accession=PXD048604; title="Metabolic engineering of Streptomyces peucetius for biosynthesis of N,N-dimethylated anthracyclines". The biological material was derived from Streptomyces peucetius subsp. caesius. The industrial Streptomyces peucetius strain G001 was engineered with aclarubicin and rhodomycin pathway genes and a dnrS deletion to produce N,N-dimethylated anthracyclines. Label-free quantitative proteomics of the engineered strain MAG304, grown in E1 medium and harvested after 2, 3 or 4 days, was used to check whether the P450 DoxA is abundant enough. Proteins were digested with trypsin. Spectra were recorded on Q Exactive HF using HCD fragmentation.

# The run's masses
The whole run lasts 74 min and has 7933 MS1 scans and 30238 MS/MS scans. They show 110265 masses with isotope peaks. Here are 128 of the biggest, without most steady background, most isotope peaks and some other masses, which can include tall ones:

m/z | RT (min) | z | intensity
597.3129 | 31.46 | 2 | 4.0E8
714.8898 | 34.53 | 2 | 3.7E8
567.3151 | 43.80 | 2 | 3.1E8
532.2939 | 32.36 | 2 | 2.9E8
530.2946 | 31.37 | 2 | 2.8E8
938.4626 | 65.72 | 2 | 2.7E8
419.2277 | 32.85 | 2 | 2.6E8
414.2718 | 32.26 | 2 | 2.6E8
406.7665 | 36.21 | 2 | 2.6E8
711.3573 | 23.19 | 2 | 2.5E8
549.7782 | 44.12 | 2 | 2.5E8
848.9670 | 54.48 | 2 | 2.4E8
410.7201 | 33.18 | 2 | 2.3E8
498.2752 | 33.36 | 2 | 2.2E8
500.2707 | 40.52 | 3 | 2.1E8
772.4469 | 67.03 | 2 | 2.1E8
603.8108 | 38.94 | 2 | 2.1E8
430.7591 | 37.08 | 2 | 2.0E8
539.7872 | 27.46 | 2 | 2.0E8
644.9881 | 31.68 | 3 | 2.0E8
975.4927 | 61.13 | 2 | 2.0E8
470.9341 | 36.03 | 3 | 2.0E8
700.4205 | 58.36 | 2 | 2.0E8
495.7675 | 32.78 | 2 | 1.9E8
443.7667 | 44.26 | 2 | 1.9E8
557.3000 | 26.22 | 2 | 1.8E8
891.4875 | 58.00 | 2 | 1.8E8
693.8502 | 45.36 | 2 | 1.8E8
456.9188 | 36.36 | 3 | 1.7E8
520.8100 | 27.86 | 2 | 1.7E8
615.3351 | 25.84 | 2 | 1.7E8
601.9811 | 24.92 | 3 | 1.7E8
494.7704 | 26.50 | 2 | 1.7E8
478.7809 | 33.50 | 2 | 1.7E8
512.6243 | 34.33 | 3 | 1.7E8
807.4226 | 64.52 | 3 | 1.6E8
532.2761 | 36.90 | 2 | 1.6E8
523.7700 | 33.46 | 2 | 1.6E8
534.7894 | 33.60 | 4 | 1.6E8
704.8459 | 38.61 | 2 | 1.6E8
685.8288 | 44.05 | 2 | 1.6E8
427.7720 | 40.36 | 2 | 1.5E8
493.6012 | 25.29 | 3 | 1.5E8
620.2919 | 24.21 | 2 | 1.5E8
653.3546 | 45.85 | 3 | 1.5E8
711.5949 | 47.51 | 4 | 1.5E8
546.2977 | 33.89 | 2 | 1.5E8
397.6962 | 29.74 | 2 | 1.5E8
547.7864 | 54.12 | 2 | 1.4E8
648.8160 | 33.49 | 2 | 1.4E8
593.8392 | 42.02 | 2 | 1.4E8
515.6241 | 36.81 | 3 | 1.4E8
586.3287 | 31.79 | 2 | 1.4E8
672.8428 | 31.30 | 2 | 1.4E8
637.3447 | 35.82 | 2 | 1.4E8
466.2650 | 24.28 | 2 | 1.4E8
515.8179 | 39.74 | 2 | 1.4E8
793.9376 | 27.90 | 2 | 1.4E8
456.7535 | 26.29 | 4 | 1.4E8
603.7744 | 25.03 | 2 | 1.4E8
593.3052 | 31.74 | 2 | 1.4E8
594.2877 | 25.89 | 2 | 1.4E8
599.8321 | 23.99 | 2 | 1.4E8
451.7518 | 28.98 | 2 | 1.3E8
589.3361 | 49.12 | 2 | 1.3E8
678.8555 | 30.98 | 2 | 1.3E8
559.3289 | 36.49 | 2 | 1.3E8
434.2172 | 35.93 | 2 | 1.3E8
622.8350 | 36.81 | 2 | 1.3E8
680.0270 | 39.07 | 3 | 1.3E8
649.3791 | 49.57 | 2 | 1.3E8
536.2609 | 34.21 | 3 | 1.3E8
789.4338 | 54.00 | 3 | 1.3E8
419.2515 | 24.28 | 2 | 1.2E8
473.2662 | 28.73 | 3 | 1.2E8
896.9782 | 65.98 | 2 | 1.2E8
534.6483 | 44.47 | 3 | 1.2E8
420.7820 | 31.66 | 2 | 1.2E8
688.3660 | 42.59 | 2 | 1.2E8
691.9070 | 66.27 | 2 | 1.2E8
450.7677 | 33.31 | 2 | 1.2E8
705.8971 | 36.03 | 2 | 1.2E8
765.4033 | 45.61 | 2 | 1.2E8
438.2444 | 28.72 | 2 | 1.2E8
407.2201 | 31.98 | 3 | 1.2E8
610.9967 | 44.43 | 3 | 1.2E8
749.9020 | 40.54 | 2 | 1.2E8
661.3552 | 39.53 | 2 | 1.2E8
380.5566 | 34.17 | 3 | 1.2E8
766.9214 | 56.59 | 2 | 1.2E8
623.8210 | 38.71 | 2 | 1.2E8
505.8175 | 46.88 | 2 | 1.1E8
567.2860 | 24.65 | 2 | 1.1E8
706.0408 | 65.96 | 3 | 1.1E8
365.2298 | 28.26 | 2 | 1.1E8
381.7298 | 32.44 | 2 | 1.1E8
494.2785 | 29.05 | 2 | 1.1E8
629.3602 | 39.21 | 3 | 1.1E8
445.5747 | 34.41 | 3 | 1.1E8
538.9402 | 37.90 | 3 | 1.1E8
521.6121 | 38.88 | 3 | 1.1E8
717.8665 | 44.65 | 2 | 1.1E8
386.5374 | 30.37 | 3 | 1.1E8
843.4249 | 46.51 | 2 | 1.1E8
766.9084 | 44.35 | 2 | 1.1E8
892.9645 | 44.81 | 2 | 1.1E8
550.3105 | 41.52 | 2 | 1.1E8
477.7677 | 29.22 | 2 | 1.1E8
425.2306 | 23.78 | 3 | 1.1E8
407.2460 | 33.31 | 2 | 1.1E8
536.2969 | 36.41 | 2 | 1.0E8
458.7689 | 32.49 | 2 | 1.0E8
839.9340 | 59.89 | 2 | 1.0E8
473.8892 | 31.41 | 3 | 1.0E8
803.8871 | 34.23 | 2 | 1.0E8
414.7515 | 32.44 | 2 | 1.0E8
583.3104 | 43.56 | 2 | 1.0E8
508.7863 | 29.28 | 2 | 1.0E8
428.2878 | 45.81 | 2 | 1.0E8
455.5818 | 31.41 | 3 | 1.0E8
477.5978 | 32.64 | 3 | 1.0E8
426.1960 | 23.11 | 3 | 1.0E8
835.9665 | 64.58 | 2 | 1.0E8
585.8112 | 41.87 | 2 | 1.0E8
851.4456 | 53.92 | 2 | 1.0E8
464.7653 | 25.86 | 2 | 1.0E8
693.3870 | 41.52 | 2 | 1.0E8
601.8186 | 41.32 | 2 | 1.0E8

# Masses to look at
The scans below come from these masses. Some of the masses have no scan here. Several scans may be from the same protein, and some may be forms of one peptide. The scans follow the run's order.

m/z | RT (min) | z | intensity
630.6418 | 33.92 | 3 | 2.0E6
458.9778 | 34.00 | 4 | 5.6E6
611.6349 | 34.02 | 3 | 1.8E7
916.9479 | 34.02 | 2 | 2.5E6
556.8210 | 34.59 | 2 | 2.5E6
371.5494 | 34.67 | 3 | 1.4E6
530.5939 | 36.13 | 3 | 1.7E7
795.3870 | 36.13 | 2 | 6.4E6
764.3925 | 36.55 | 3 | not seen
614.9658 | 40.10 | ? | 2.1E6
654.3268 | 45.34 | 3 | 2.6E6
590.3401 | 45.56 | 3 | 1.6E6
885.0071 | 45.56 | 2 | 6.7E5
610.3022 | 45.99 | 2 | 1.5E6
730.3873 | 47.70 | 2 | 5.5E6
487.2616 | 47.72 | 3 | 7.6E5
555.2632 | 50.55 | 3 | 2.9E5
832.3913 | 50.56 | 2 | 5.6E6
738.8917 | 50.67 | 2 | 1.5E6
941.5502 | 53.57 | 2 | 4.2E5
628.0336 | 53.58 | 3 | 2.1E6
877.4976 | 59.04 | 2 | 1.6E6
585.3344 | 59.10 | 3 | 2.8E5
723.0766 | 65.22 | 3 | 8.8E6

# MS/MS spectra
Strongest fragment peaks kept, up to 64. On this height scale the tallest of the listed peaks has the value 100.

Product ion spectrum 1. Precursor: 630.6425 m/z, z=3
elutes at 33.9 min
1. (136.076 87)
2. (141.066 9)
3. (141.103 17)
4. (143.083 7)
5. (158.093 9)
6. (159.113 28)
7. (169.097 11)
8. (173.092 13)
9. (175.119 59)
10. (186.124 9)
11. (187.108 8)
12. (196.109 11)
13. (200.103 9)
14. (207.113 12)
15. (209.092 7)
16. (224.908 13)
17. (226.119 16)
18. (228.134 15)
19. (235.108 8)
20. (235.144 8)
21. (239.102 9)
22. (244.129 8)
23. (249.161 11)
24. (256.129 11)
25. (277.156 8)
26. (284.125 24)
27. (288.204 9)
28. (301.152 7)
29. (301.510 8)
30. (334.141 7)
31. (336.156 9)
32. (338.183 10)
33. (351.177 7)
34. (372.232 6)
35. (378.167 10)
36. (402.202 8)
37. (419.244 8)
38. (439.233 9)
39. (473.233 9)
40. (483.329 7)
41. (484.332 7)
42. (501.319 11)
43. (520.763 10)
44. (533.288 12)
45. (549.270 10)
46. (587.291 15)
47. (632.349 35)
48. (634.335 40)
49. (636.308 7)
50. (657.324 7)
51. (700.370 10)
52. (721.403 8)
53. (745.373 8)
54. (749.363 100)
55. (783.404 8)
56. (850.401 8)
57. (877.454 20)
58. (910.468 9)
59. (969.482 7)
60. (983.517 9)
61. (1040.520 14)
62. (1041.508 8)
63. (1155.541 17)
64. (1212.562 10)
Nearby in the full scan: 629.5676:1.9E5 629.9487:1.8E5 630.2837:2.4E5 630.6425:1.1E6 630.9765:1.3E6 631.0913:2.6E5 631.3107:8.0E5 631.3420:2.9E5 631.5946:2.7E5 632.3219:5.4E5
Likeliest peptide: (+57.02)-DKTAYVDYKDTNMLR
Reliability: 60%
Could also be: DK(+57.02)TAYVDYKDTNMLR [15%]
Same sequence; the site is what is uncertain.
Protein: Small ribosomal subunit protein bS18 (rpsR, A0ABY6I8E0), if the peptide is right
Peak labels, taking the likeliest candidate: 749.363 [y(6)]; 136.076 [Imm-Y]; 175.119 [y(1)]; 634.335 [y(5)]; 284.125 [b(2)-17]; 877.454 [y(7)]; 1155.541 [y(9)]; 1040.520 [y(8)]; 173.092 [internal-TA]; 533.288 [y(4)]; 207.113 [internal-AY-28]; 378.167 [internal-YVD]; 520.763 [y(8)(2+)]; 158.093 [y(1)-17]; 439.233 [y(7)(2+)]; 336.156 [internal-TAY]; 473.233 [b(4)]; 288.204 [y(2)]; 419.244 [y(3)]; 244.129 [internal-KD]; 850.401 [b(7)]; 402.202 [b(3)]; 235.108 [internal-AY]; 636.308 [b(5)]; 301.152 [b(2)]

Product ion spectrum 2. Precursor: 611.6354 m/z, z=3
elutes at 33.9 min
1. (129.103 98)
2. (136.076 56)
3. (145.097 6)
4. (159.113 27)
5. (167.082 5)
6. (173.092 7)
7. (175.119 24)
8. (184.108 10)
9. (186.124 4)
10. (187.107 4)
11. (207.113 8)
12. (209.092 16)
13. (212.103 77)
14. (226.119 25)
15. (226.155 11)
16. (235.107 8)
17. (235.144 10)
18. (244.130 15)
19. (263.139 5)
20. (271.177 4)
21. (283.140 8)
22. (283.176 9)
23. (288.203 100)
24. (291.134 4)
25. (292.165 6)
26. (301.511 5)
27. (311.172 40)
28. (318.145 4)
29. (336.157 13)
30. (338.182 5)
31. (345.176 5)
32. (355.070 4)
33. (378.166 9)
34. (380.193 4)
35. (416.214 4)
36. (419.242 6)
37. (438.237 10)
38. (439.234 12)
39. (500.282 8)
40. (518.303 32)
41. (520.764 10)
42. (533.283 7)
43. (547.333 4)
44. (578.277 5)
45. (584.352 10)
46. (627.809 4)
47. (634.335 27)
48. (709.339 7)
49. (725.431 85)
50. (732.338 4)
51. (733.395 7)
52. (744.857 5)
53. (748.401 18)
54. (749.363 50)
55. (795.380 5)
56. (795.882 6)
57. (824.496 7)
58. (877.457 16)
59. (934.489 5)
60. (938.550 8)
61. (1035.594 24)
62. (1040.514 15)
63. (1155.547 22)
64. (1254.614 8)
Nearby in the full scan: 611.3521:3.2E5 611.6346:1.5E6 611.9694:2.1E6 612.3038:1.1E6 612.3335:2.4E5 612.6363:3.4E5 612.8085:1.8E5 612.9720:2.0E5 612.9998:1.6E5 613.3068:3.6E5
Likeliest peptide: DKTAYVDYKDTNMLR
Reliability: 99%
Protein: Small ribosomal subunit protein bS18 (rpsR, A0ABY6I8E0)
Peak labels: 288.203 [y(2)]; 136.076 [Imm-Y]; 749.363 [y(6)]; 634.335 [y(5)]; 226.119 [b(2)-18]; 175.119 [y(1)]; 1155.547 [y(9)]; 877.457 [y(7)]; 244.130 [b(2)]; 1040.514 [y(8)]; 336.157 [internal-TAY]; 439.234 [y(7)(2+)]; 235.144 [internal-YV-28]; 520.764 [y(8)(2+)]; 378.166 [internal-YVD]; 207.113 [internal-AY-28]; 235.107 [internal-AY]; 1254.614 [y(10)]; 533.283 [y(4)]; 173.092 [b(3)(2+)]; 709.339 [y(11)(2+)]; 419.242 [y(3)]; 292.165 [internal-YK]; 795.882 [y(13)(2+) isotope]; 744.857 [y(12)(2+)]; 345.176 [b(3)]; 578.277 [y(9)(2+)]; 263.139 [internal-YV]; 795.380 [y(13)(2+)]; 271.177 [y(2)-17]; 416.214 [b(4)]; 627.809 [y(10)(2+)]; 732.338 [y(6)-17]; 318.145 [internal-TAY-18]

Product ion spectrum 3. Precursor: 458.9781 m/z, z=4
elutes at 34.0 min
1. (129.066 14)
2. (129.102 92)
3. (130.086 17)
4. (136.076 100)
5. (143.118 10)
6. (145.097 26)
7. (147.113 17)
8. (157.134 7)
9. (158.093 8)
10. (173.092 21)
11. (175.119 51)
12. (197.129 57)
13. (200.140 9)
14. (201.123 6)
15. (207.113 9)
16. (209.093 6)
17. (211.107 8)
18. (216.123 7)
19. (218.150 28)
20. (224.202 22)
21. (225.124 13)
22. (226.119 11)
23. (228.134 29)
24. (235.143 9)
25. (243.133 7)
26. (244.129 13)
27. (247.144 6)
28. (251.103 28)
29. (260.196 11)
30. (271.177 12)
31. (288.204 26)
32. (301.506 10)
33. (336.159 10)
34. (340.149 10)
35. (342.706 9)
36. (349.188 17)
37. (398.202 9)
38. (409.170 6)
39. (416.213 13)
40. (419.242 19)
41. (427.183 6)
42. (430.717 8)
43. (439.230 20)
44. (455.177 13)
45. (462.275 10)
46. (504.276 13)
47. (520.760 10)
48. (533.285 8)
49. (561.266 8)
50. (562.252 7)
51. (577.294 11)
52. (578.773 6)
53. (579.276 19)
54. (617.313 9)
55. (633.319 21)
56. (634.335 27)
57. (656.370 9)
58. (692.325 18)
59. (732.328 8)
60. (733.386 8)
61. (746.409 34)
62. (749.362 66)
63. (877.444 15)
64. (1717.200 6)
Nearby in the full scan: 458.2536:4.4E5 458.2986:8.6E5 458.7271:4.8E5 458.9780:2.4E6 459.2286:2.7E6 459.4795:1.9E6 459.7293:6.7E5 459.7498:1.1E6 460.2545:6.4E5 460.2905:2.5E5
The same neutral mass as scan 2, in a different charge state and at about the same time. Shared peaks include scan 2's y(2), y(3), y(4), y(5), y(6), y(7), y(7)(2+) and y(8)(2+).
Likeliest peptide: DKTAYVDYKDTNMLR
Reliability: 98%
Protein: Small ribosomal subunit protein bS18 (rpsR, A0ABY6I8E0)
Peak labels: 136.076 [Imm-Y]; 749.362 [y(6)]; 175.119 [y(1)]; 634.335 [y(5)]; 288.204 [y(2)]; 173.092 [b(3)(2+)]; 439.230 [y(7)(2+)]; 419.242 [y(3)]; 579.276 [b(5)]; 877.444 [y(7)]; 416.213 [b(4)]; 244.129 [b(2)]; 271.177 [y(2)-17]; 226.119 [b(2)-18]; 520.760 [y(8)(2+)]; 617.313 [y(5)-17]; 398.202 [b(4)-18]; 158.093 [y(1)-17]; 430.717 [y(7)-17(2+)]; 732.328 [y(6)-17]; 533.285 [y(4)]; 561.266 [b(5)-18]; 562.252 [b(5)-17]

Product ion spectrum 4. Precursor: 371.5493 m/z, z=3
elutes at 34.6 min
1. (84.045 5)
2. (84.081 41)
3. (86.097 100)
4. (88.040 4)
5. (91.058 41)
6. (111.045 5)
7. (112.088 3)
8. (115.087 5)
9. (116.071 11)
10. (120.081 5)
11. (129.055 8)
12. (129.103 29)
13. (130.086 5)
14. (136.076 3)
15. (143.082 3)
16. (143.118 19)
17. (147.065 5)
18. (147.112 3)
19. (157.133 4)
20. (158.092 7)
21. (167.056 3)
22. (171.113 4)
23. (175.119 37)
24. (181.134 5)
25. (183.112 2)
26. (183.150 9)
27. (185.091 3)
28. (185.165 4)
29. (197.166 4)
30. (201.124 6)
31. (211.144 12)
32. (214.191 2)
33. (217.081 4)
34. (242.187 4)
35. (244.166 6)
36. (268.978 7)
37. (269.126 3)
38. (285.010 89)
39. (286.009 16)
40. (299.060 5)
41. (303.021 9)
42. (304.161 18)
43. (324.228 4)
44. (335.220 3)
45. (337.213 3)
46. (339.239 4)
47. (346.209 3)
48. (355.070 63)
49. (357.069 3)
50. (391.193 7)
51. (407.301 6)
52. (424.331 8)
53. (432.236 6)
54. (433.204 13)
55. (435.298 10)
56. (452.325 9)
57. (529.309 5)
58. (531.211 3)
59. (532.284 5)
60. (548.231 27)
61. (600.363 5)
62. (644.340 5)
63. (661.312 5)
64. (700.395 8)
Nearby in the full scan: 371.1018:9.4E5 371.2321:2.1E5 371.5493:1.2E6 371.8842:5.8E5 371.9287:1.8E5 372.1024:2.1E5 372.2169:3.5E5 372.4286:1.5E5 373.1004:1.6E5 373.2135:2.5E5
Likeliest peptide: KLPLIDEER
Reliability: 99%
Peak labels: 86.097 [Imm-L/I]; 84.081 [Imm-K-17]; 175.119 [y(1)]; 548.231 [y(4)]; 304.161 [y(2)]; 433.204 [y(3)]; 435.298 [b(4)-17]; 452.325 [b(4)]; 424.331 [a(4)]; 158.092 [y(1)-17]; 661.312 [y(5)]; 84.045 [Imm-E-18]; 242.187 [b(2)]; 339.239 [b(3)]; 324.228 [internal-LPL]; 88.040 [Imm-D]; 112.088 [Imm-R-17]; 214.191 [a(2)]

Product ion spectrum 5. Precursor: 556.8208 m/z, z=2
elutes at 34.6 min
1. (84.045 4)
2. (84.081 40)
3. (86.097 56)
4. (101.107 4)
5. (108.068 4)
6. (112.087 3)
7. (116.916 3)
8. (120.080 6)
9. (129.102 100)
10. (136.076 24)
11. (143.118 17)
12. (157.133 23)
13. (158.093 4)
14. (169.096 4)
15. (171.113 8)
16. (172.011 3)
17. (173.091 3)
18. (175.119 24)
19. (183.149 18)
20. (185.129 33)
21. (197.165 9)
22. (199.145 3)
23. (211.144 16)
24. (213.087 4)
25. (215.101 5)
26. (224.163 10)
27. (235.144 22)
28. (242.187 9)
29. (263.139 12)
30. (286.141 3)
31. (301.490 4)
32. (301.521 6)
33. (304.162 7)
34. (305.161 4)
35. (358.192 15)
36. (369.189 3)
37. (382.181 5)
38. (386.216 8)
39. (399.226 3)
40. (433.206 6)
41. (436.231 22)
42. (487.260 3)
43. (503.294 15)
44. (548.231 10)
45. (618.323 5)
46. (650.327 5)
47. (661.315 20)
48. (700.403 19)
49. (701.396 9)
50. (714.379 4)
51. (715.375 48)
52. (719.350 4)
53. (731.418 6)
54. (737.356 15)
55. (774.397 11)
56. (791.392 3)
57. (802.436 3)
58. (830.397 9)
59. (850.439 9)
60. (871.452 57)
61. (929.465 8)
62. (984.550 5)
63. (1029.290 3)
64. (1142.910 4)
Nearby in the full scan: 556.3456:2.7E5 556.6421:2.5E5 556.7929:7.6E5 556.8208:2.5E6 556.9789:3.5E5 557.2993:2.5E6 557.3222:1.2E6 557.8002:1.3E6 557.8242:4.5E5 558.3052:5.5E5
Same neutral mass as scan 4, at another charge and at about the same time. Recurring here: scan 4's b(2), y(1), y(2), y(3), y(4) and y(5).
Likeliest peptide: KLPLIDEER
Reliability: 99%
Peak labels: 871.452 [y(7)]; 86.097 [Imm-L/I]; 84.081 [Imm-K-17]; 175.119 [y(1)]; 436.231 [y(7)(2+)]; 661.315 [y(5)]; 774.397 [y(6)]; 548.231 [y(4)]; 242.187 [b(2)]; 304.162 [y(2)]; 433.206 [y(3)]; 101.107 [a(1)]; 158.093 [y(1)-17]; 84.045 [Imm-E-18]; 112.087 [Imm-R-17]
Further peaks fit a co-eluting peptide: VYLSYTPGGR, charge 2, m/z 556.79; its peaks: 263.139 [b(2)]; 386.216 [y(4)]; 487.260 [y(5)]; 650.327 [y(6)]; 737.356 [y(7)]; 850.439 [y(8)]

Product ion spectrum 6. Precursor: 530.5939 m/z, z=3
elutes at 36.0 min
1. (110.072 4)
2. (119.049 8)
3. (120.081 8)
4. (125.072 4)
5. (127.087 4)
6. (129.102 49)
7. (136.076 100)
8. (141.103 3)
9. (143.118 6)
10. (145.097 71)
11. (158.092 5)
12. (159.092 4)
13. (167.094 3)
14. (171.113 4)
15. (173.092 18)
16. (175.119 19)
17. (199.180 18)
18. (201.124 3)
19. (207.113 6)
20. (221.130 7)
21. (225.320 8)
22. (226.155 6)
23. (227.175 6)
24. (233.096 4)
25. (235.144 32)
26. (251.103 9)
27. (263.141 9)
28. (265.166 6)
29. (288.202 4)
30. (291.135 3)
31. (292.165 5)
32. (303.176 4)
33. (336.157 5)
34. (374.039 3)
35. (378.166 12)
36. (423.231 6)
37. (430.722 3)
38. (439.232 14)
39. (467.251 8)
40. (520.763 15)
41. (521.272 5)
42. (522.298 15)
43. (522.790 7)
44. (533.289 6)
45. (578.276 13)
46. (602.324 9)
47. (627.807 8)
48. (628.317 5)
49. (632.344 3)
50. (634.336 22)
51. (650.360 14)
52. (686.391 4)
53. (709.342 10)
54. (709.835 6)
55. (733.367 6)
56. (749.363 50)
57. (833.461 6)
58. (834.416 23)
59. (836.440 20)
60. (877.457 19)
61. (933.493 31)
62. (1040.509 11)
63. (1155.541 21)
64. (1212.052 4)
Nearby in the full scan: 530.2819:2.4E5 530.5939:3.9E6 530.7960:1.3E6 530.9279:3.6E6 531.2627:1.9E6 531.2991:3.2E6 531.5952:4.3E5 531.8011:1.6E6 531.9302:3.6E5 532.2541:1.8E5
Against scan 3, this peptide measures about 243.12 Da lighter. Recurring here: that scan's y(1), y(2), y(4), y(5), y(6), y(7), y(7)(2+) and y(8)(2+). Moved by the same mass: scan 3's b(4) to 173.092 (b(2) here), b(5) to 336.157 (b(3) here).
Likeliest peptide: TAYVDYKDTNMLR
Reliability: 99%
Protein: Small ribosomal subunit protein bS18 (rpsR, A0ABY6I8E0)
Peak labels: 136.076 [Imm-Y]; 145.097 [a(2)]; 749.363 [y(6)]; 235.144 [internal-YV-28]; 634.336 [y(5)]; 1155.541 [y(9)]; 175.119 [y(1)]; 877.457 [y(7)]; 173.092 [b(2)]; 520.763 [y(8)(2+)]; 439.232 [y(7)(2+)]; 578.276 [y(9)(2+)]; 378.166 [internal-YVD]; 1040.509 [y(8)]; 709.342 [y(11)(2+)]; 263.141 [internal-YV]; 627.807 [y(10)(2+)]; 533.289 [y(4)]; 292.165 [internal-YK]; 158.092 [y(1)-17]; 336.157 [b(3)]; 288.202 [y(2)]; 430.722 [y(7)-17(2+)]

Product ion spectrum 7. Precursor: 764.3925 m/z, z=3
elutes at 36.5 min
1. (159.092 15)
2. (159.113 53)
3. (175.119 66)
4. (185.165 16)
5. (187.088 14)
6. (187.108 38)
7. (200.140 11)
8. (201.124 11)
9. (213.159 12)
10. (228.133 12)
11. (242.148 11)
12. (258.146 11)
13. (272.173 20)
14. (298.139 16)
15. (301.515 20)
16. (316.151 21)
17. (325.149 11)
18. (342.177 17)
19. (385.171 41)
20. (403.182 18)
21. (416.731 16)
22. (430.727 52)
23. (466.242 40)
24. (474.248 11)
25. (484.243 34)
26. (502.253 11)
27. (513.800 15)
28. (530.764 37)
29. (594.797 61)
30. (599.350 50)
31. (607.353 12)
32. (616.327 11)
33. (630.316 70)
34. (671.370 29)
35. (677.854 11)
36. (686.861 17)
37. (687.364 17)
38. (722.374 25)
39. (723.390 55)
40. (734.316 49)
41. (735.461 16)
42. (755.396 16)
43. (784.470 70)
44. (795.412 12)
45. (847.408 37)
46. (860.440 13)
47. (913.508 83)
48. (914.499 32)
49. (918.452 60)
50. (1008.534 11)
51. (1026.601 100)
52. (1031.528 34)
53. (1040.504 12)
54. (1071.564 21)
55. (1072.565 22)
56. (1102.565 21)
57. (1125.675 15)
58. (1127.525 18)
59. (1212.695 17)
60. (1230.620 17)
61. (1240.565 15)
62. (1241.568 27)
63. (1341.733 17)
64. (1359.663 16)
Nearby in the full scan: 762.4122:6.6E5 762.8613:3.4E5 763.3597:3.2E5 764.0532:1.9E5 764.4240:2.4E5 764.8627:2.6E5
Likeliest peptide: no peptide assigned
A peptide near this m/z would explain some peaks: SVESVIEGKPEVVR, charge 2, m/z 764.42; its peaks: 175.119 [y(1)]; 187.108 [b(2)]; 316.151 [b(3)]; 403.182 [b(4)]; 502.253 [b(5)]; 599.350 [y(5)]; 784.470 [y(7)]; 913.508 [y(8)]; 1026.601 [y(9)]; 1212.695 [y(11)]; 1341.733 [y(12)]

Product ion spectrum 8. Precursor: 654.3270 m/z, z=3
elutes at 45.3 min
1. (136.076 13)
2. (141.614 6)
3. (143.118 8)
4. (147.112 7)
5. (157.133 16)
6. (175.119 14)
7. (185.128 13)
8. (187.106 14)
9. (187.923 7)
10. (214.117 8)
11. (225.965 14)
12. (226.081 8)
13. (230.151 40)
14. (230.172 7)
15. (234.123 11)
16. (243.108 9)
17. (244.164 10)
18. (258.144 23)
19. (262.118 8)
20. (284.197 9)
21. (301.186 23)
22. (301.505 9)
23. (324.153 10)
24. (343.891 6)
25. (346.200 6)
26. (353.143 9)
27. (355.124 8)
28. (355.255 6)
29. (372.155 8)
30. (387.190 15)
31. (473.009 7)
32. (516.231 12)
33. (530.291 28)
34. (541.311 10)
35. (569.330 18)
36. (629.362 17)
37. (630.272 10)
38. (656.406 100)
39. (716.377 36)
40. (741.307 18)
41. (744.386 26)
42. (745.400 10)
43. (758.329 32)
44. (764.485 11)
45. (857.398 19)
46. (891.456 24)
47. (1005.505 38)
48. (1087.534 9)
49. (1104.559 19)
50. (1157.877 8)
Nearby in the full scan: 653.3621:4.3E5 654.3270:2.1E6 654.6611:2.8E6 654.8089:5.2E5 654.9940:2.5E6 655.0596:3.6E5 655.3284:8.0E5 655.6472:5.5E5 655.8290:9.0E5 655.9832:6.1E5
Likeliest peptide: not identified

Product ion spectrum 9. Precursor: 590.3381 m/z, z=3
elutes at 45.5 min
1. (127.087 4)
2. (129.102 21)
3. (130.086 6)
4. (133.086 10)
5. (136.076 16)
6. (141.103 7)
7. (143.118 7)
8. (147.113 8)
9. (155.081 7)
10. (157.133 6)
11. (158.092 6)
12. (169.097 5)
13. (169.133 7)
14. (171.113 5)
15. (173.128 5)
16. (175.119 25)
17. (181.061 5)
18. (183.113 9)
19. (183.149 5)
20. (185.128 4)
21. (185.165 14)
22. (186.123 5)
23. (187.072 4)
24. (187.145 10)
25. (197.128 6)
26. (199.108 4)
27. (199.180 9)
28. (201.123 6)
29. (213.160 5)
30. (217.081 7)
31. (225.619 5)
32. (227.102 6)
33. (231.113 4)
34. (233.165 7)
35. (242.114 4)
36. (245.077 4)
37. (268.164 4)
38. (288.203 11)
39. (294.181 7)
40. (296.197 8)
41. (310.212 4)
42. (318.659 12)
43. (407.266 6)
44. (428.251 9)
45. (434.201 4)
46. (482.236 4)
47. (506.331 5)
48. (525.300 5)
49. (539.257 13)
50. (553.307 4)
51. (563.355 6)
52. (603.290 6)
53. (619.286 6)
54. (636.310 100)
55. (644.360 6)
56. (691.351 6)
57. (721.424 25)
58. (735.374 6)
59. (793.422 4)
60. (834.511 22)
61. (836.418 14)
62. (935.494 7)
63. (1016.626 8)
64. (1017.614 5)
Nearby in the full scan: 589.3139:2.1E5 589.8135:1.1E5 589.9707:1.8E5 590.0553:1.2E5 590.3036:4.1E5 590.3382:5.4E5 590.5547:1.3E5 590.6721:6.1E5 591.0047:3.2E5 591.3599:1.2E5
Likeliest peptide: KLGEPPVIVTVPGSGYR
Reliability: 99%
Protein: Response regulator transcription factor (OGH68_27980, A0ABY6IFG8)
Peak labels: 636.310 [y(6)]; 175.119 [y(1)]; 721.424 [b(7)]; 834.511 [b(8)]; 136.076 [Imm-Y]; 836.418 [y(8)]; 185.165 [internal-VI-28]; 539.257 [y(5)]; 318.659 [y(6)(2+)]; 428.251 [b(4)]; 183.113 [internal-VT-18]; 935.494 [y(9)]; 169.133 [internal-PV-28]; 141.103 [b(3)-18(2+)]; 294.181 [internal-PPV]; 143.118 [internal-LG-28]; 155.081 [internal-PG]; 227.102 [internal-EP]; 619.286 [y(6)-17]; 735.374 [y(7)]; 197.128 [internal-PV]; 407.266 [internal-PPVI]; 158.092 [y(1)-17]; 201.123 [internal-VT]; 525.300 [b(5)]; 506.331 [internal-PPVIV]; 213.160 [internal-VI]; 173.128 [internal-VT-28]; 171.113 [internal-LG]; 242.114 [internal-PGS]; 199.108 [internal-EP-28]; 310.212 [internal-PVI]; 482.236 [y(4)]; 187.072 [internal-GE]; 127.087 [internal-PG-28]

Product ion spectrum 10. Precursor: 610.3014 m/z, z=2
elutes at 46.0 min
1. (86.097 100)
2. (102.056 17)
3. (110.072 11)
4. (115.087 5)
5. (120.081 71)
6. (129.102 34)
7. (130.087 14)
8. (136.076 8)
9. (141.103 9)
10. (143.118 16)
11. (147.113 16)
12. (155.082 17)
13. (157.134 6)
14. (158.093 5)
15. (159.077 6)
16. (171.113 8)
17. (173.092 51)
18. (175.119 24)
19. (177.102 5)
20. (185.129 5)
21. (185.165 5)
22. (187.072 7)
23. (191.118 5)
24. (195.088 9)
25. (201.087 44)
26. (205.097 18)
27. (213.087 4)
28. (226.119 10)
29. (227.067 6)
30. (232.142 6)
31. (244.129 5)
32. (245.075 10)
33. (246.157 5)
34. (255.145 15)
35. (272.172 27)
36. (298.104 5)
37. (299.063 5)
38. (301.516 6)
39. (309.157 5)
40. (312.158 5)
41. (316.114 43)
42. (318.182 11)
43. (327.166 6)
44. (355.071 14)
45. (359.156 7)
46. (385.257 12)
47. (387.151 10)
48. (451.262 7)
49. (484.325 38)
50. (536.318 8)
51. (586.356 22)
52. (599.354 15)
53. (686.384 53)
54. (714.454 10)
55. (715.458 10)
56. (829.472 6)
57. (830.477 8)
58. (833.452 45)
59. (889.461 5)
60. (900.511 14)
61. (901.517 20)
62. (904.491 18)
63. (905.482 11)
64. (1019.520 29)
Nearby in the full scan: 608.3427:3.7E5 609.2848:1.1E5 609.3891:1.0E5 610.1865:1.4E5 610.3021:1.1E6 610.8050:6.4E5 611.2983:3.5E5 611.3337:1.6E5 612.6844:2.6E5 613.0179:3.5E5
Likeliest peptide: AEDAFSDVLPR
Reliability: 99%
Peak labels: 86.097 [Imm-L/I]; 120.081 [Imm-F]; 686.384 [y(6)]; 173.092 [a(2)]; 833.452 [y(7)]; 201.087 [b(2)]; 316.114 [b(3)]; 484.325 [y(4)]; 1019.520 [y(9)]; 272.172 [y(2)]; 175.119 [y(1)]; 904.491 [y(8)]; 102.056 [Imm-E]; 599.354 [y(5)]; 255.145 [y(2)-17]; 385.257 [y(3)]; 387.151 [b(4)]; 245.075 [internal-ED]; 359.156 [a(4)]; 187.072 [internal-DA]; 159.077 [internal-DA-28]; 227.067 [internal-ED-18]; 158.093 [y(1)-17]; 298.104 [b(3)-18]

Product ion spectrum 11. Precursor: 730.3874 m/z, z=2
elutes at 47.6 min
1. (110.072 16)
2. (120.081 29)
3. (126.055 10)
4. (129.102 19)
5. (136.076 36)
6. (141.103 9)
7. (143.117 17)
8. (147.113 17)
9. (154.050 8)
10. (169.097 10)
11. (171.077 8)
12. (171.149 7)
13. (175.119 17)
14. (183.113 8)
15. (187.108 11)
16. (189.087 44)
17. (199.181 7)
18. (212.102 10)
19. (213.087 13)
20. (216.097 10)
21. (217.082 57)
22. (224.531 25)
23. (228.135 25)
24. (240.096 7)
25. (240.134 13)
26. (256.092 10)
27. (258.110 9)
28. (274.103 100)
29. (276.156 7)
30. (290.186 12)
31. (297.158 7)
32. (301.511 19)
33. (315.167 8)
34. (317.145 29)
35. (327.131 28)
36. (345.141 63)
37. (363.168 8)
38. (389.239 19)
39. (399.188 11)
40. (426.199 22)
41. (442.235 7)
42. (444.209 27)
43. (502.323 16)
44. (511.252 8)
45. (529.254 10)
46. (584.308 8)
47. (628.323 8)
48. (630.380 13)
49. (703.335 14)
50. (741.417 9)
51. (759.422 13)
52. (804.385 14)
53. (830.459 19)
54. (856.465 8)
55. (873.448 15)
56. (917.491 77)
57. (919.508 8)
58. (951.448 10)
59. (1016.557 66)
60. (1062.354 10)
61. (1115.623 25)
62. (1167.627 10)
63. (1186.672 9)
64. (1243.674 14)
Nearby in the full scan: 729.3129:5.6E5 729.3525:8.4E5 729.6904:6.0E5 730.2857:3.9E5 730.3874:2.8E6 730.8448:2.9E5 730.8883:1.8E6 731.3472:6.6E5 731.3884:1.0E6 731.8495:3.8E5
Likeliest peptide: SEGAVVSAEQLLEK
Reliability: 99%
Protein: Response regulator transcription factor (OGH68_27980, A0ABY6IFG8)
Peak labels: 274.103 [b(3)]; 917.491 [y(8)]; 1016.557 [y(9)]; 345.141 [b(4)]; 217.082 [b(2)]; 189.087 [a(2)]; 317.145 [a(4)]; 327.131 [b(4)-18]; 444.209 [b(5)]; 1115.623 [y(10)]; 228.135 [internal-GAV]; 426.199 [b(5)-18]; 129.102 [y(1)-18]; 830.459 [y(7)]; 389.239 [y(3)]; 147.113 [y(1)]; 502.323 [y(4)]; 1243.674 [y(12)]; 759.422 [y(6)]; 630.380 [y(5)]; 187.108 [internal-VS]; 256.092 [b(3)-18]; 169.097 [internal-VS-18]; 1186.672 [y(11)]; 741.417 [y(6)-18]; 258.110 [internal-EQ]; 240.096 [internal-EQ-18]; 276.156 [y(2)]

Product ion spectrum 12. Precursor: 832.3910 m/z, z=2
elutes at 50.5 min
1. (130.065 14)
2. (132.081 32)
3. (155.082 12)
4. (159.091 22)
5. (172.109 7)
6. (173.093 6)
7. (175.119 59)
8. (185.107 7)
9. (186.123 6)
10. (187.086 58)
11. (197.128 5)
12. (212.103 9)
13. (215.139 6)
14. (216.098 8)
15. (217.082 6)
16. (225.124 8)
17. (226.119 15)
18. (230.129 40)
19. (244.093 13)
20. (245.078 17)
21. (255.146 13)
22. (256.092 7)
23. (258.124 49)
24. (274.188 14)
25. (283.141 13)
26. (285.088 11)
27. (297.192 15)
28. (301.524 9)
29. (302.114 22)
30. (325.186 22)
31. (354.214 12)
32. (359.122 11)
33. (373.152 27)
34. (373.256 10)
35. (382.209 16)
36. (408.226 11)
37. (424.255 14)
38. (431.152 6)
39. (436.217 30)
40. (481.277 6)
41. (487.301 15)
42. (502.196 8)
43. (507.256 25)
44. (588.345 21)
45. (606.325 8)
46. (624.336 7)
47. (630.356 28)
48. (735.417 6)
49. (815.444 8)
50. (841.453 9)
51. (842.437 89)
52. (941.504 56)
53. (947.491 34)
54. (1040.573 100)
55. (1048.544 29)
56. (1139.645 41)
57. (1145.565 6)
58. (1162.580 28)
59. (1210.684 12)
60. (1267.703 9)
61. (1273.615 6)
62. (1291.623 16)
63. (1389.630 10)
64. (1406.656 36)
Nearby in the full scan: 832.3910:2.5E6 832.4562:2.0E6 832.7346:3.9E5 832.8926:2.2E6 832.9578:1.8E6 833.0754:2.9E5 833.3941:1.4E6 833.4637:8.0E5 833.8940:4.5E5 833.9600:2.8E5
Likeliest peptide: AWDENTDPFTNVVR
Reliability: 99%
Protein: Response regulator transcription factor (OGH68_27980, A0ABY6IFG8)
Peak labels: 175.119 [y(1)]; 258.124 [b(2)]; 230.129 [a(2)]; 1406.656 [y(12)]; 947.491 [y(8)]; 1048.544 [y(9)]; 1162.580 [y(10)]; 373.152 [b(3)]; 159.091 [Imm-W]; 588.345 [y(5)]; 1291.623 [y(11)]; 487.301 [y(4)]; 274.188 [y(2)]; 359.122 [internal-DEN]; 408.226 [y(7)-17(2+)]; 373.256 [y(3)]; 1389.630 [y(12)-17]; 502.196 [b(4)]; 815.444 [y(7)-17]; 1145.565 [y(10)-17]; 735.417 [y(6)]; 1273.615 [y(11)-18]
Further peaks fit a co-eluting peptide: ELGPGAVVVPDQIVDR, charge 2, m/z 832.46; its peaks: 624.336 [b(7)]; 630.356 [y(5)]; 842.437 [y(7)]; 941.504 [y(8)]; 1040.573 [y(9)]; 1139.645 [y(10)]; 1210.684 [y(11)]; 1267.703 [y(12)]

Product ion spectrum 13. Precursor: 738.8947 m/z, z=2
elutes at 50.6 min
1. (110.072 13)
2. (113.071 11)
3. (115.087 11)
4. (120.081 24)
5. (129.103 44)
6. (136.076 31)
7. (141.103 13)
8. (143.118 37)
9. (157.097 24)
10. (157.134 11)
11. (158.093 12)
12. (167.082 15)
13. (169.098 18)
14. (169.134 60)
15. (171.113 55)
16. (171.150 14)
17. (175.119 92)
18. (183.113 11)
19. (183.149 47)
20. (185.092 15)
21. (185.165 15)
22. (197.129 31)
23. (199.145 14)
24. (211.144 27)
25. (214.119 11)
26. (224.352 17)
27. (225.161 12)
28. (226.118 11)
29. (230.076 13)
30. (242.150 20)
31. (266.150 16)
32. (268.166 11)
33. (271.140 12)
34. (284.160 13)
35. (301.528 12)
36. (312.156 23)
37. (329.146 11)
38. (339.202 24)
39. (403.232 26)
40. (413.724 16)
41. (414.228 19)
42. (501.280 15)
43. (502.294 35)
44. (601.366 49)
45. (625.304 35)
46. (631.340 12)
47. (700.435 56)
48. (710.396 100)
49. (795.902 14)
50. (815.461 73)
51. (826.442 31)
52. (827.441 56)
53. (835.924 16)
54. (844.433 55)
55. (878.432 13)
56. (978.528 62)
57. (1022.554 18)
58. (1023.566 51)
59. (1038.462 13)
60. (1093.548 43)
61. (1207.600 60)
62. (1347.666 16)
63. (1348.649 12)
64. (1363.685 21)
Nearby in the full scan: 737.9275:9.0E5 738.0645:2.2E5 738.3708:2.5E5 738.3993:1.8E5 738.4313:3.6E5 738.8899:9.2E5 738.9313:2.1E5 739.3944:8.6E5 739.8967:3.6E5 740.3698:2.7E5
Likeliest peptide: IGVNDYDVVVLDR
Reliability: 90%
Protein: Response regulator transcription factor (OGH68_27980, A0ABY6IFG8)
Peak labels: 175.119 [y(1)]; 815.461 [y(7)]; 978.528 [y(8)]; 1207.600 [y(10)]; 700.435 [y(6)]; 171.113 [b(2)]; 601.366 [y(5)]; 1093.548 [y(9)]; 143.118 [a(2)]; 502.294 [y(4)]; 136.076 [Imm-Y]; 403.232 [y(3)]; 1363.685 [y(12)]; 158.093 [y(1)-17]; 271.140 [internal-GVN]; 329.146 [internal-VND]
Further peaks fit a co-eluting peptide: GLAPLPVPVEPATGR, charge 2, m/z 737.43; its peaks: 242.150 [b(3)]; 339.202 [b(4)]; 501.280 [y(5)]; 826.442 [y(8)]

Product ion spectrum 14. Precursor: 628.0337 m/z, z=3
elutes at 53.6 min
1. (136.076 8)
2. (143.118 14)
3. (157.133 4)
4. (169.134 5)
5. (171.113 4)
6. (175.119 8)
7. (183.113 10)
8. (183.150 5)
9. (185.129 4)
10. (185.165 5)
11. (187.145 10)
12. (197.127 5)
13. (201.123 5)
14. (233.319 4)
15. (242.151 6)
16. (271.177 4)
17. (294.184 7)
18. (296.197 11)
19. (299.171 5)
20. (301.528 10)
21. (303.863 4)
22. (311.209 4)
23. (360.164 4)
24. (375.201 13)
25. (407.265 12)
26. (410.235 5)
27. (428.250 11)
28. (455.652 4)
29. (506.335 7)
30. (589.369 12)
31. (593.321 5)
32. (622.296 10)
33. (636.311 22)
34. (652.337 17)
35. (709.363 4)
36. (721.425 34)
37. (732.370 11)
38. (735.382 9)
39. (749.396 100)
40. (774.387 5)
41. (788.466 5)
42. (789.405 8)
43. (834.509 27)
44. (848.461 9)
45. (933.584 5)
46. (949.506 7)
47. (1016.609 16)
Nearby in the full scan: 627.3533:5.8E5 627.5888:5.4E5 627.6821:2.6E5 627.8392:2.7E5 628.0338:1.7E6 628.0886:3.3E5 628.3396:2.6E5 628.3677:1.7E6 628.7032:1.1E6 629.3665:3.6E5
Compared with scan 9, the neutral mass is about 113.09 Da heavier. Shared peaks include that scan's b(4), b(7) and b(8). Moved by the same mass, divided by the ion's charge: scan 9's y(5) to 652.337 (y(6) here), y(6) to 749.396 (y(7) here), y(6)(2+) to 375.201 (y(7)(2+) here), y(7) to 848.461 (y(8) here), y(8) to 949.506 (y(9) here).
Likeliest peptide: KLGEPPVIVTVPGSGYRI
Reliability: 90%
Protein: Response regulator transcription factor (OGH68_27980, A0ABY6IFG8)
Peak labels: 749.396 [y(7)]; 721.425 [b(7)]; 834.509 [b(8)]; 652.337 [y(6)]; 1016.609 [b(10)-18]; 143.118 [internal-LG-28]; 375.201 [y(7)(2+)]; 407.265 [internal-PPVI]; 732.370 [y(7)-17]; 428.250 [b(4)]; 183.113 [internal-VT-18]; 848.461 [y(8)]; 136.076 [Imm-Y]; 506.335 [internal-PPVIV]; 949.506 [y(9)]; 294.184 [internal-PPV]; 197.127 [internal-PV]; 410.235 [b(4)-18]; 201.123 [internal-VT]; 169.134 [internal-PV-28]; 933.584 [b(9)]; 171.113 [internal-LG]; 271.177 [y(2)-17]

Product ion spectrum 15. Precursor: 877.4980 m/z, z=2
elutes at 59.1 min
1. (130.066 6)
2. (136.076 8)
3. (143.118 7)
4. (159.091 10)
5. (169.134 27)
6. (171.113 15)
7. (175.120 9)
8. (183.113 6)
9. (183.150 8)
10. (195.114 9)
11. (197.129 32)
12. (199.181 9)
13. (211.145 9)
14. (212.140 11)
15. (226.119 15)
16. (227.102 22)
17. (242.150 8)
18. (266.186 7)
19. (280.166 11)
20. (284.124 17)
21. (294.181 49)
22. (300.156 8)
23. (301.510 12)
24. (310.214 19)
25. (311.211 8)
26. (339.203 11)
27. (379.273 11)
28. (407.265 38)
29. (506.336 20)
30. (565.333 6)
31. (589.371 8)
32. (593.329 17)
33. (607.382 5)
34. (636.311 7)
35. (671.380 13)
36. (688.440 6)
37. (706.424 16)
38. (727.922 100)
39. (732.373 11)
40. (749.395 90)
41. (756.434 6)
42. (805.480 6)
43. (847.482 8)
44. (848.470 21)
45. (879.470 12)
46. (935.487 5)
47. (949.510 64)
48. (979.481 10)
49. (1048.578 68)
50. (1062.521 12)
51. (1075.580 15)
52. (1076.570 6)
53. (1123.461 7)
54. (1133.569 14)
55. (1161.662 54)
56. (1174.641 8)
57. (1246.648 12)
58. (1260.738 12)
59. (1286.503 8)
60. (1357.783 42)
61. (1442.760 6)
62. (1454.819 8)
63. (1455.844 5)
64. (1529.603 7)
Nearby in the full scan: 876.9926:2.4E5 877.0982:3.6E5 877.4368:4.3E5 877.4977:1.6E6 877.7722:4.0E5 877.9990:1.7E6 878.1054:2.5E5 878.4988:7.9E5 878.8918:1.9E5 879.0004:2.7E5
Relative to scan 14, the neutral mass is about 128.10 Da lighter. Recurring here: that scan's y(7), y(8) and y(9). Moved by the same mass: that scan's b(4) to 300.156 (b(3) here), b(7) to 593.329 (b(6) here), b(9) to 805.480 (b(8) here).
Likeliest peptide: LGEPPVIVTVPGSGYRI
Reliability: 99%
Protein: Response regulator transcription factor (OGH68_27980, A0ABY6IFG8)
Peak labels: 727.922 [y(14)(2+)]; 749.395 [y(7)]; 1048.578 [y(10)]; 949.510 [y(9)]; 1161.662 [y(11)]; 294.181 [internal-PPV]; 1357.783 [y(13)]; 407.265 [internal-PPVI]; 197.129 [internal-PV]; 169.134 [internal-PV-28]; 227.102 [internal-EP]; 848.470 [y(8)]; 506.336 [internal-PPVIV]; 310.214 [internal-PVI]; 593.329 [b(6)]; 284.124 [internal-GEP]; 171.113 [b(2)]; 1260.738 [y(12)]; 732.373 [y(7)-17]; 195.114 [internal-PP]; 136.076 [Imm-Y]; 300.156 [b(3)]; 143.118 [a(2)]; 565.333 [a(6)]; 805.480 [b(8)]; 607.382 [internal-PPVIVT]

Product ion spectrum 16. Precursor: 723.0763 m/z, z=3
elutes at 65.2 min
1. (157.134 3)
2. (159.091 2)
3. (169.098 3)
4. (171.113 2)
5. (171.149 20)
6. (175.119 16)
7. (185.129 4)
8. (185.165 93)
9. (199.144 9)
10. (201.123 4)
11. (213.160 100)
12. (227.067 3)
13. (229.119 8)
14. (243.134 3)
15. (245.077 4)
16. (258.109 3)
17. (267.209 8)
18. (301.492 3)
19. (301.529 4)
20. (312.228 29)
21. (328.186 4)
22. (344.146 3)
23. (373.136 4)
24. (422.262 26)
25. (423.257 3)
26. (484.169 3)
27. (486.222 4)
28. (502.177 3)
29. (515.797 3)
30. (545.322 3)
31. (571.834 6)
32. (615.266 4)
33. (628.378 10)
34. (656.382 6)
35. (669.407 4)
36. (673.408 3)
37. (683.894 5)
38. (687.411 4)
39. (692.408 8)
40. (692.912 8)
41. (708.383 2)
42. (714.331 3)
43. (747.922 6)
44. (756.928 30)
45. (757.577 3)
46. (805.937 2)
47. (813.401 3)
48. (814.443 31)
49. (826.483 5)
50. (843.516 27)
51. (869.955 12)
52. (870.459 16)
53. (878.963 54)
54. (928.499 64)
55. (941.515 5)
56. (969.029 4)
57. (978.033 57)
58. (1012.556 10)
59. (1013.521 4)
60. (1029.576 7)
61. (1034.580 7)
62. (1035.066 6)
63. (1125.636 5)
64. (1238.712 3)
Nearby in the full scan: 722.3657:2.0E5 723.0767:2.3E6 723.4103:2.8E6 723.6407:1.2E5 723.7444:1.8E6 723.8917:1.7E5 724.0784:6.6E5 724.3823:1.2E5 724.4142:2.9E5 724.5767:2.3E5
Likeliest peptide: VLVVEDEQLLADAVATGLRR
Reliability: 99%
Protein: Response regulator transcription factor (OGH68_27980, A0ABY6IFG8)
Peak labels: 213.160 [b(2)]; 185.165 [a(2)]; 928.499 [y(17)(2+)]; 978.033 [y(18)(2+)]; 878.963 [y(16)(2+)]; 814.443 [y(15)(2+)]; 756.928 [y(14)(2+)]; 312.228 [b(3)]; 843.516 [y(8)]; 422.262 [y(8)(2+)]; 171.149 [internal-VV-28]; 870.459 [y(16)-18(2+) isotope]; 175.119 [y(1)]; 869.955 [y(16)-18(2+)]; 628.378 [y(12)(2+)]; 1012.556 [y(10)-17]; 199.144 [internal-VV]; 692.912 [y(13)(2+) isotope]; 692.408 [y(13)(2+)]; 229.119 [internal-VE]; 1029.576 [y(10)]; 1034.580 [y(19)(2+)]; 656.382 [y(6)-17]; 571.834 [y(11)(2+)]; 747.922 [y(14)-18(2+)]; 826.483 [y(8)-17]; 941.515 [y(9)-17]; 683.894 [y(13)-17(2+)]; 1125.636 [y(11)-17]; 328.186 [internal-VVE]; 201.123 [internal-VE-28]; 486.222 [internal-DEQL]; 245.077 [internal-ED]; 969.029 [y(18)-18(2+)]; 185.129 [internal-LA]; 373.136 [internal-DEQ]; 157.134 [internal-LA-28]; 258.109 [internal-EQ]; 502.177 [internal-EDEQ]; 344.146 [internal-VED]; 673.408 [y(6)]; 227.067 [internal-ED-18]; 1238.712 [y(12)-17]; 171.113 [internal-AV]; 805.937 [y(15)-17(2+)]

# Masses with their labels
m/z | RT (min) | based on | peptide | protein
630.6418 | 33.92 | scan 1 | (+57.02)-DKTAYVDYKDTNMLR (uncertain) | rpsR, if the peptide is right
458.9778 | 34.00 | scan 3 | DKTAYVDYKDTNMLR | rpsR
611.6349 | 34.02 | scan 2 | DKTAYVDYKDTNMLR | rpsR
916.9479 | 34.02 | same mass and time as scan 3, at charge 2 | DKTAYVDYKDTNMLR | rpsR
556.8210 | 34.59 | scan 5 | KLPLIDEER | -
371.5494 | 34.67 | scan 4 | KLPLIDEER | -
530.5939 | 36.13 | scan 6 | TAYVDYKDTNMLR | rpsR
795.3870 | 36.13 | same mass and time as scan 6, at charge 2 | TAYVDYKDTNMLR | rpsR
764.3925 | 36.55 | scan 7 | not assigned | -
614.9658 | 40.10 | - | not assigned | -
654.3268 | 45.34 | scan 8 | not assigned | -
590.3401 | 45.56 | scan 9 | KLGEPPVIVTVPGSGYR | Response regulator transcription factor (A0ABY6IFG8)
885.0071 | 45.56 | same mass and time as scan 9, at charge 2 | KLGEPPVIVTVPGSGYR | Response regulator transcription factor (A0ABY6IFG8)
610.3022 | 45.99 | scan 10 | AEDAFSDVLPR | -
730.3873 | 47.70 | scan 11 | SEGAVVSAEQLLEK | Response regulator transcription factor (A0ABY6IFG8)
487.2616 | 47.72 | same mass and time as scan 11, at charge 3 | SEGAVVSAEQLLEK | Response regulator transcription factor (A0ABY6IFG8)
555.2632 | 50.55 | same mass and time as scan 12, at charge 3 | AWDENTDPFTNVVR | Response regulator transcription factor (A0ABY6IFG8)
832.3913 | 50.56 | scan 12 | AWDENTDPFTNVVR | Response regulator transcription factor (A0ABY6IFG8)
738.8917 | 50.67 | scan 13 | IGVNDYDVVVLDR | Response regulator transcription factor (A0ABY6IFG8)
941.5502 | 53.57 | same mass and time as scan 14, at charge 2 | KLGEPPVIVTVPGSGYRI | Response regulator transcription factor (A0ABY6IFG8)
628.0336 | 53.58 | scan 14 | KLGEPPVIVTVPGSGYRI | Response regulator transcription factor (A0ABY6IFG8)
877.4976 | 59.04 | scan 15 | LGEPPVIVTVPGSGYRI | Response regulator transcription factor (A0ABY6IFG8)
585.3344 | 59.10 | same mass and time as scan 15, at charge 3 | LGEPPVIVTVPGSGYRI | Response regulator transcription factor (A0ABY6IFG8)
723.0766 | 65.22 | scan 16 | VLVVEDEQLLADAVATGLRR | Response regulator transcription factor (A0ABY6IFG8)

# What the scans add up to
- Scans 2, 3 and 6: 2 peptides of Small ribosomal subunit protein bS18 (rpsR, A0ABY6I8E0). These scans cover residues 19-33 of its 78 residues. Scan 1 may belong here too.
- Scans 9, 11, 12, 13, 14, 15 and 16: 7 peptides of Response regulator transcription factor (OGH68_27980, A0ABY6IFG8). These scans cover residues 3-22, 40-52, 164-191 and 200-217 of its 217 residues.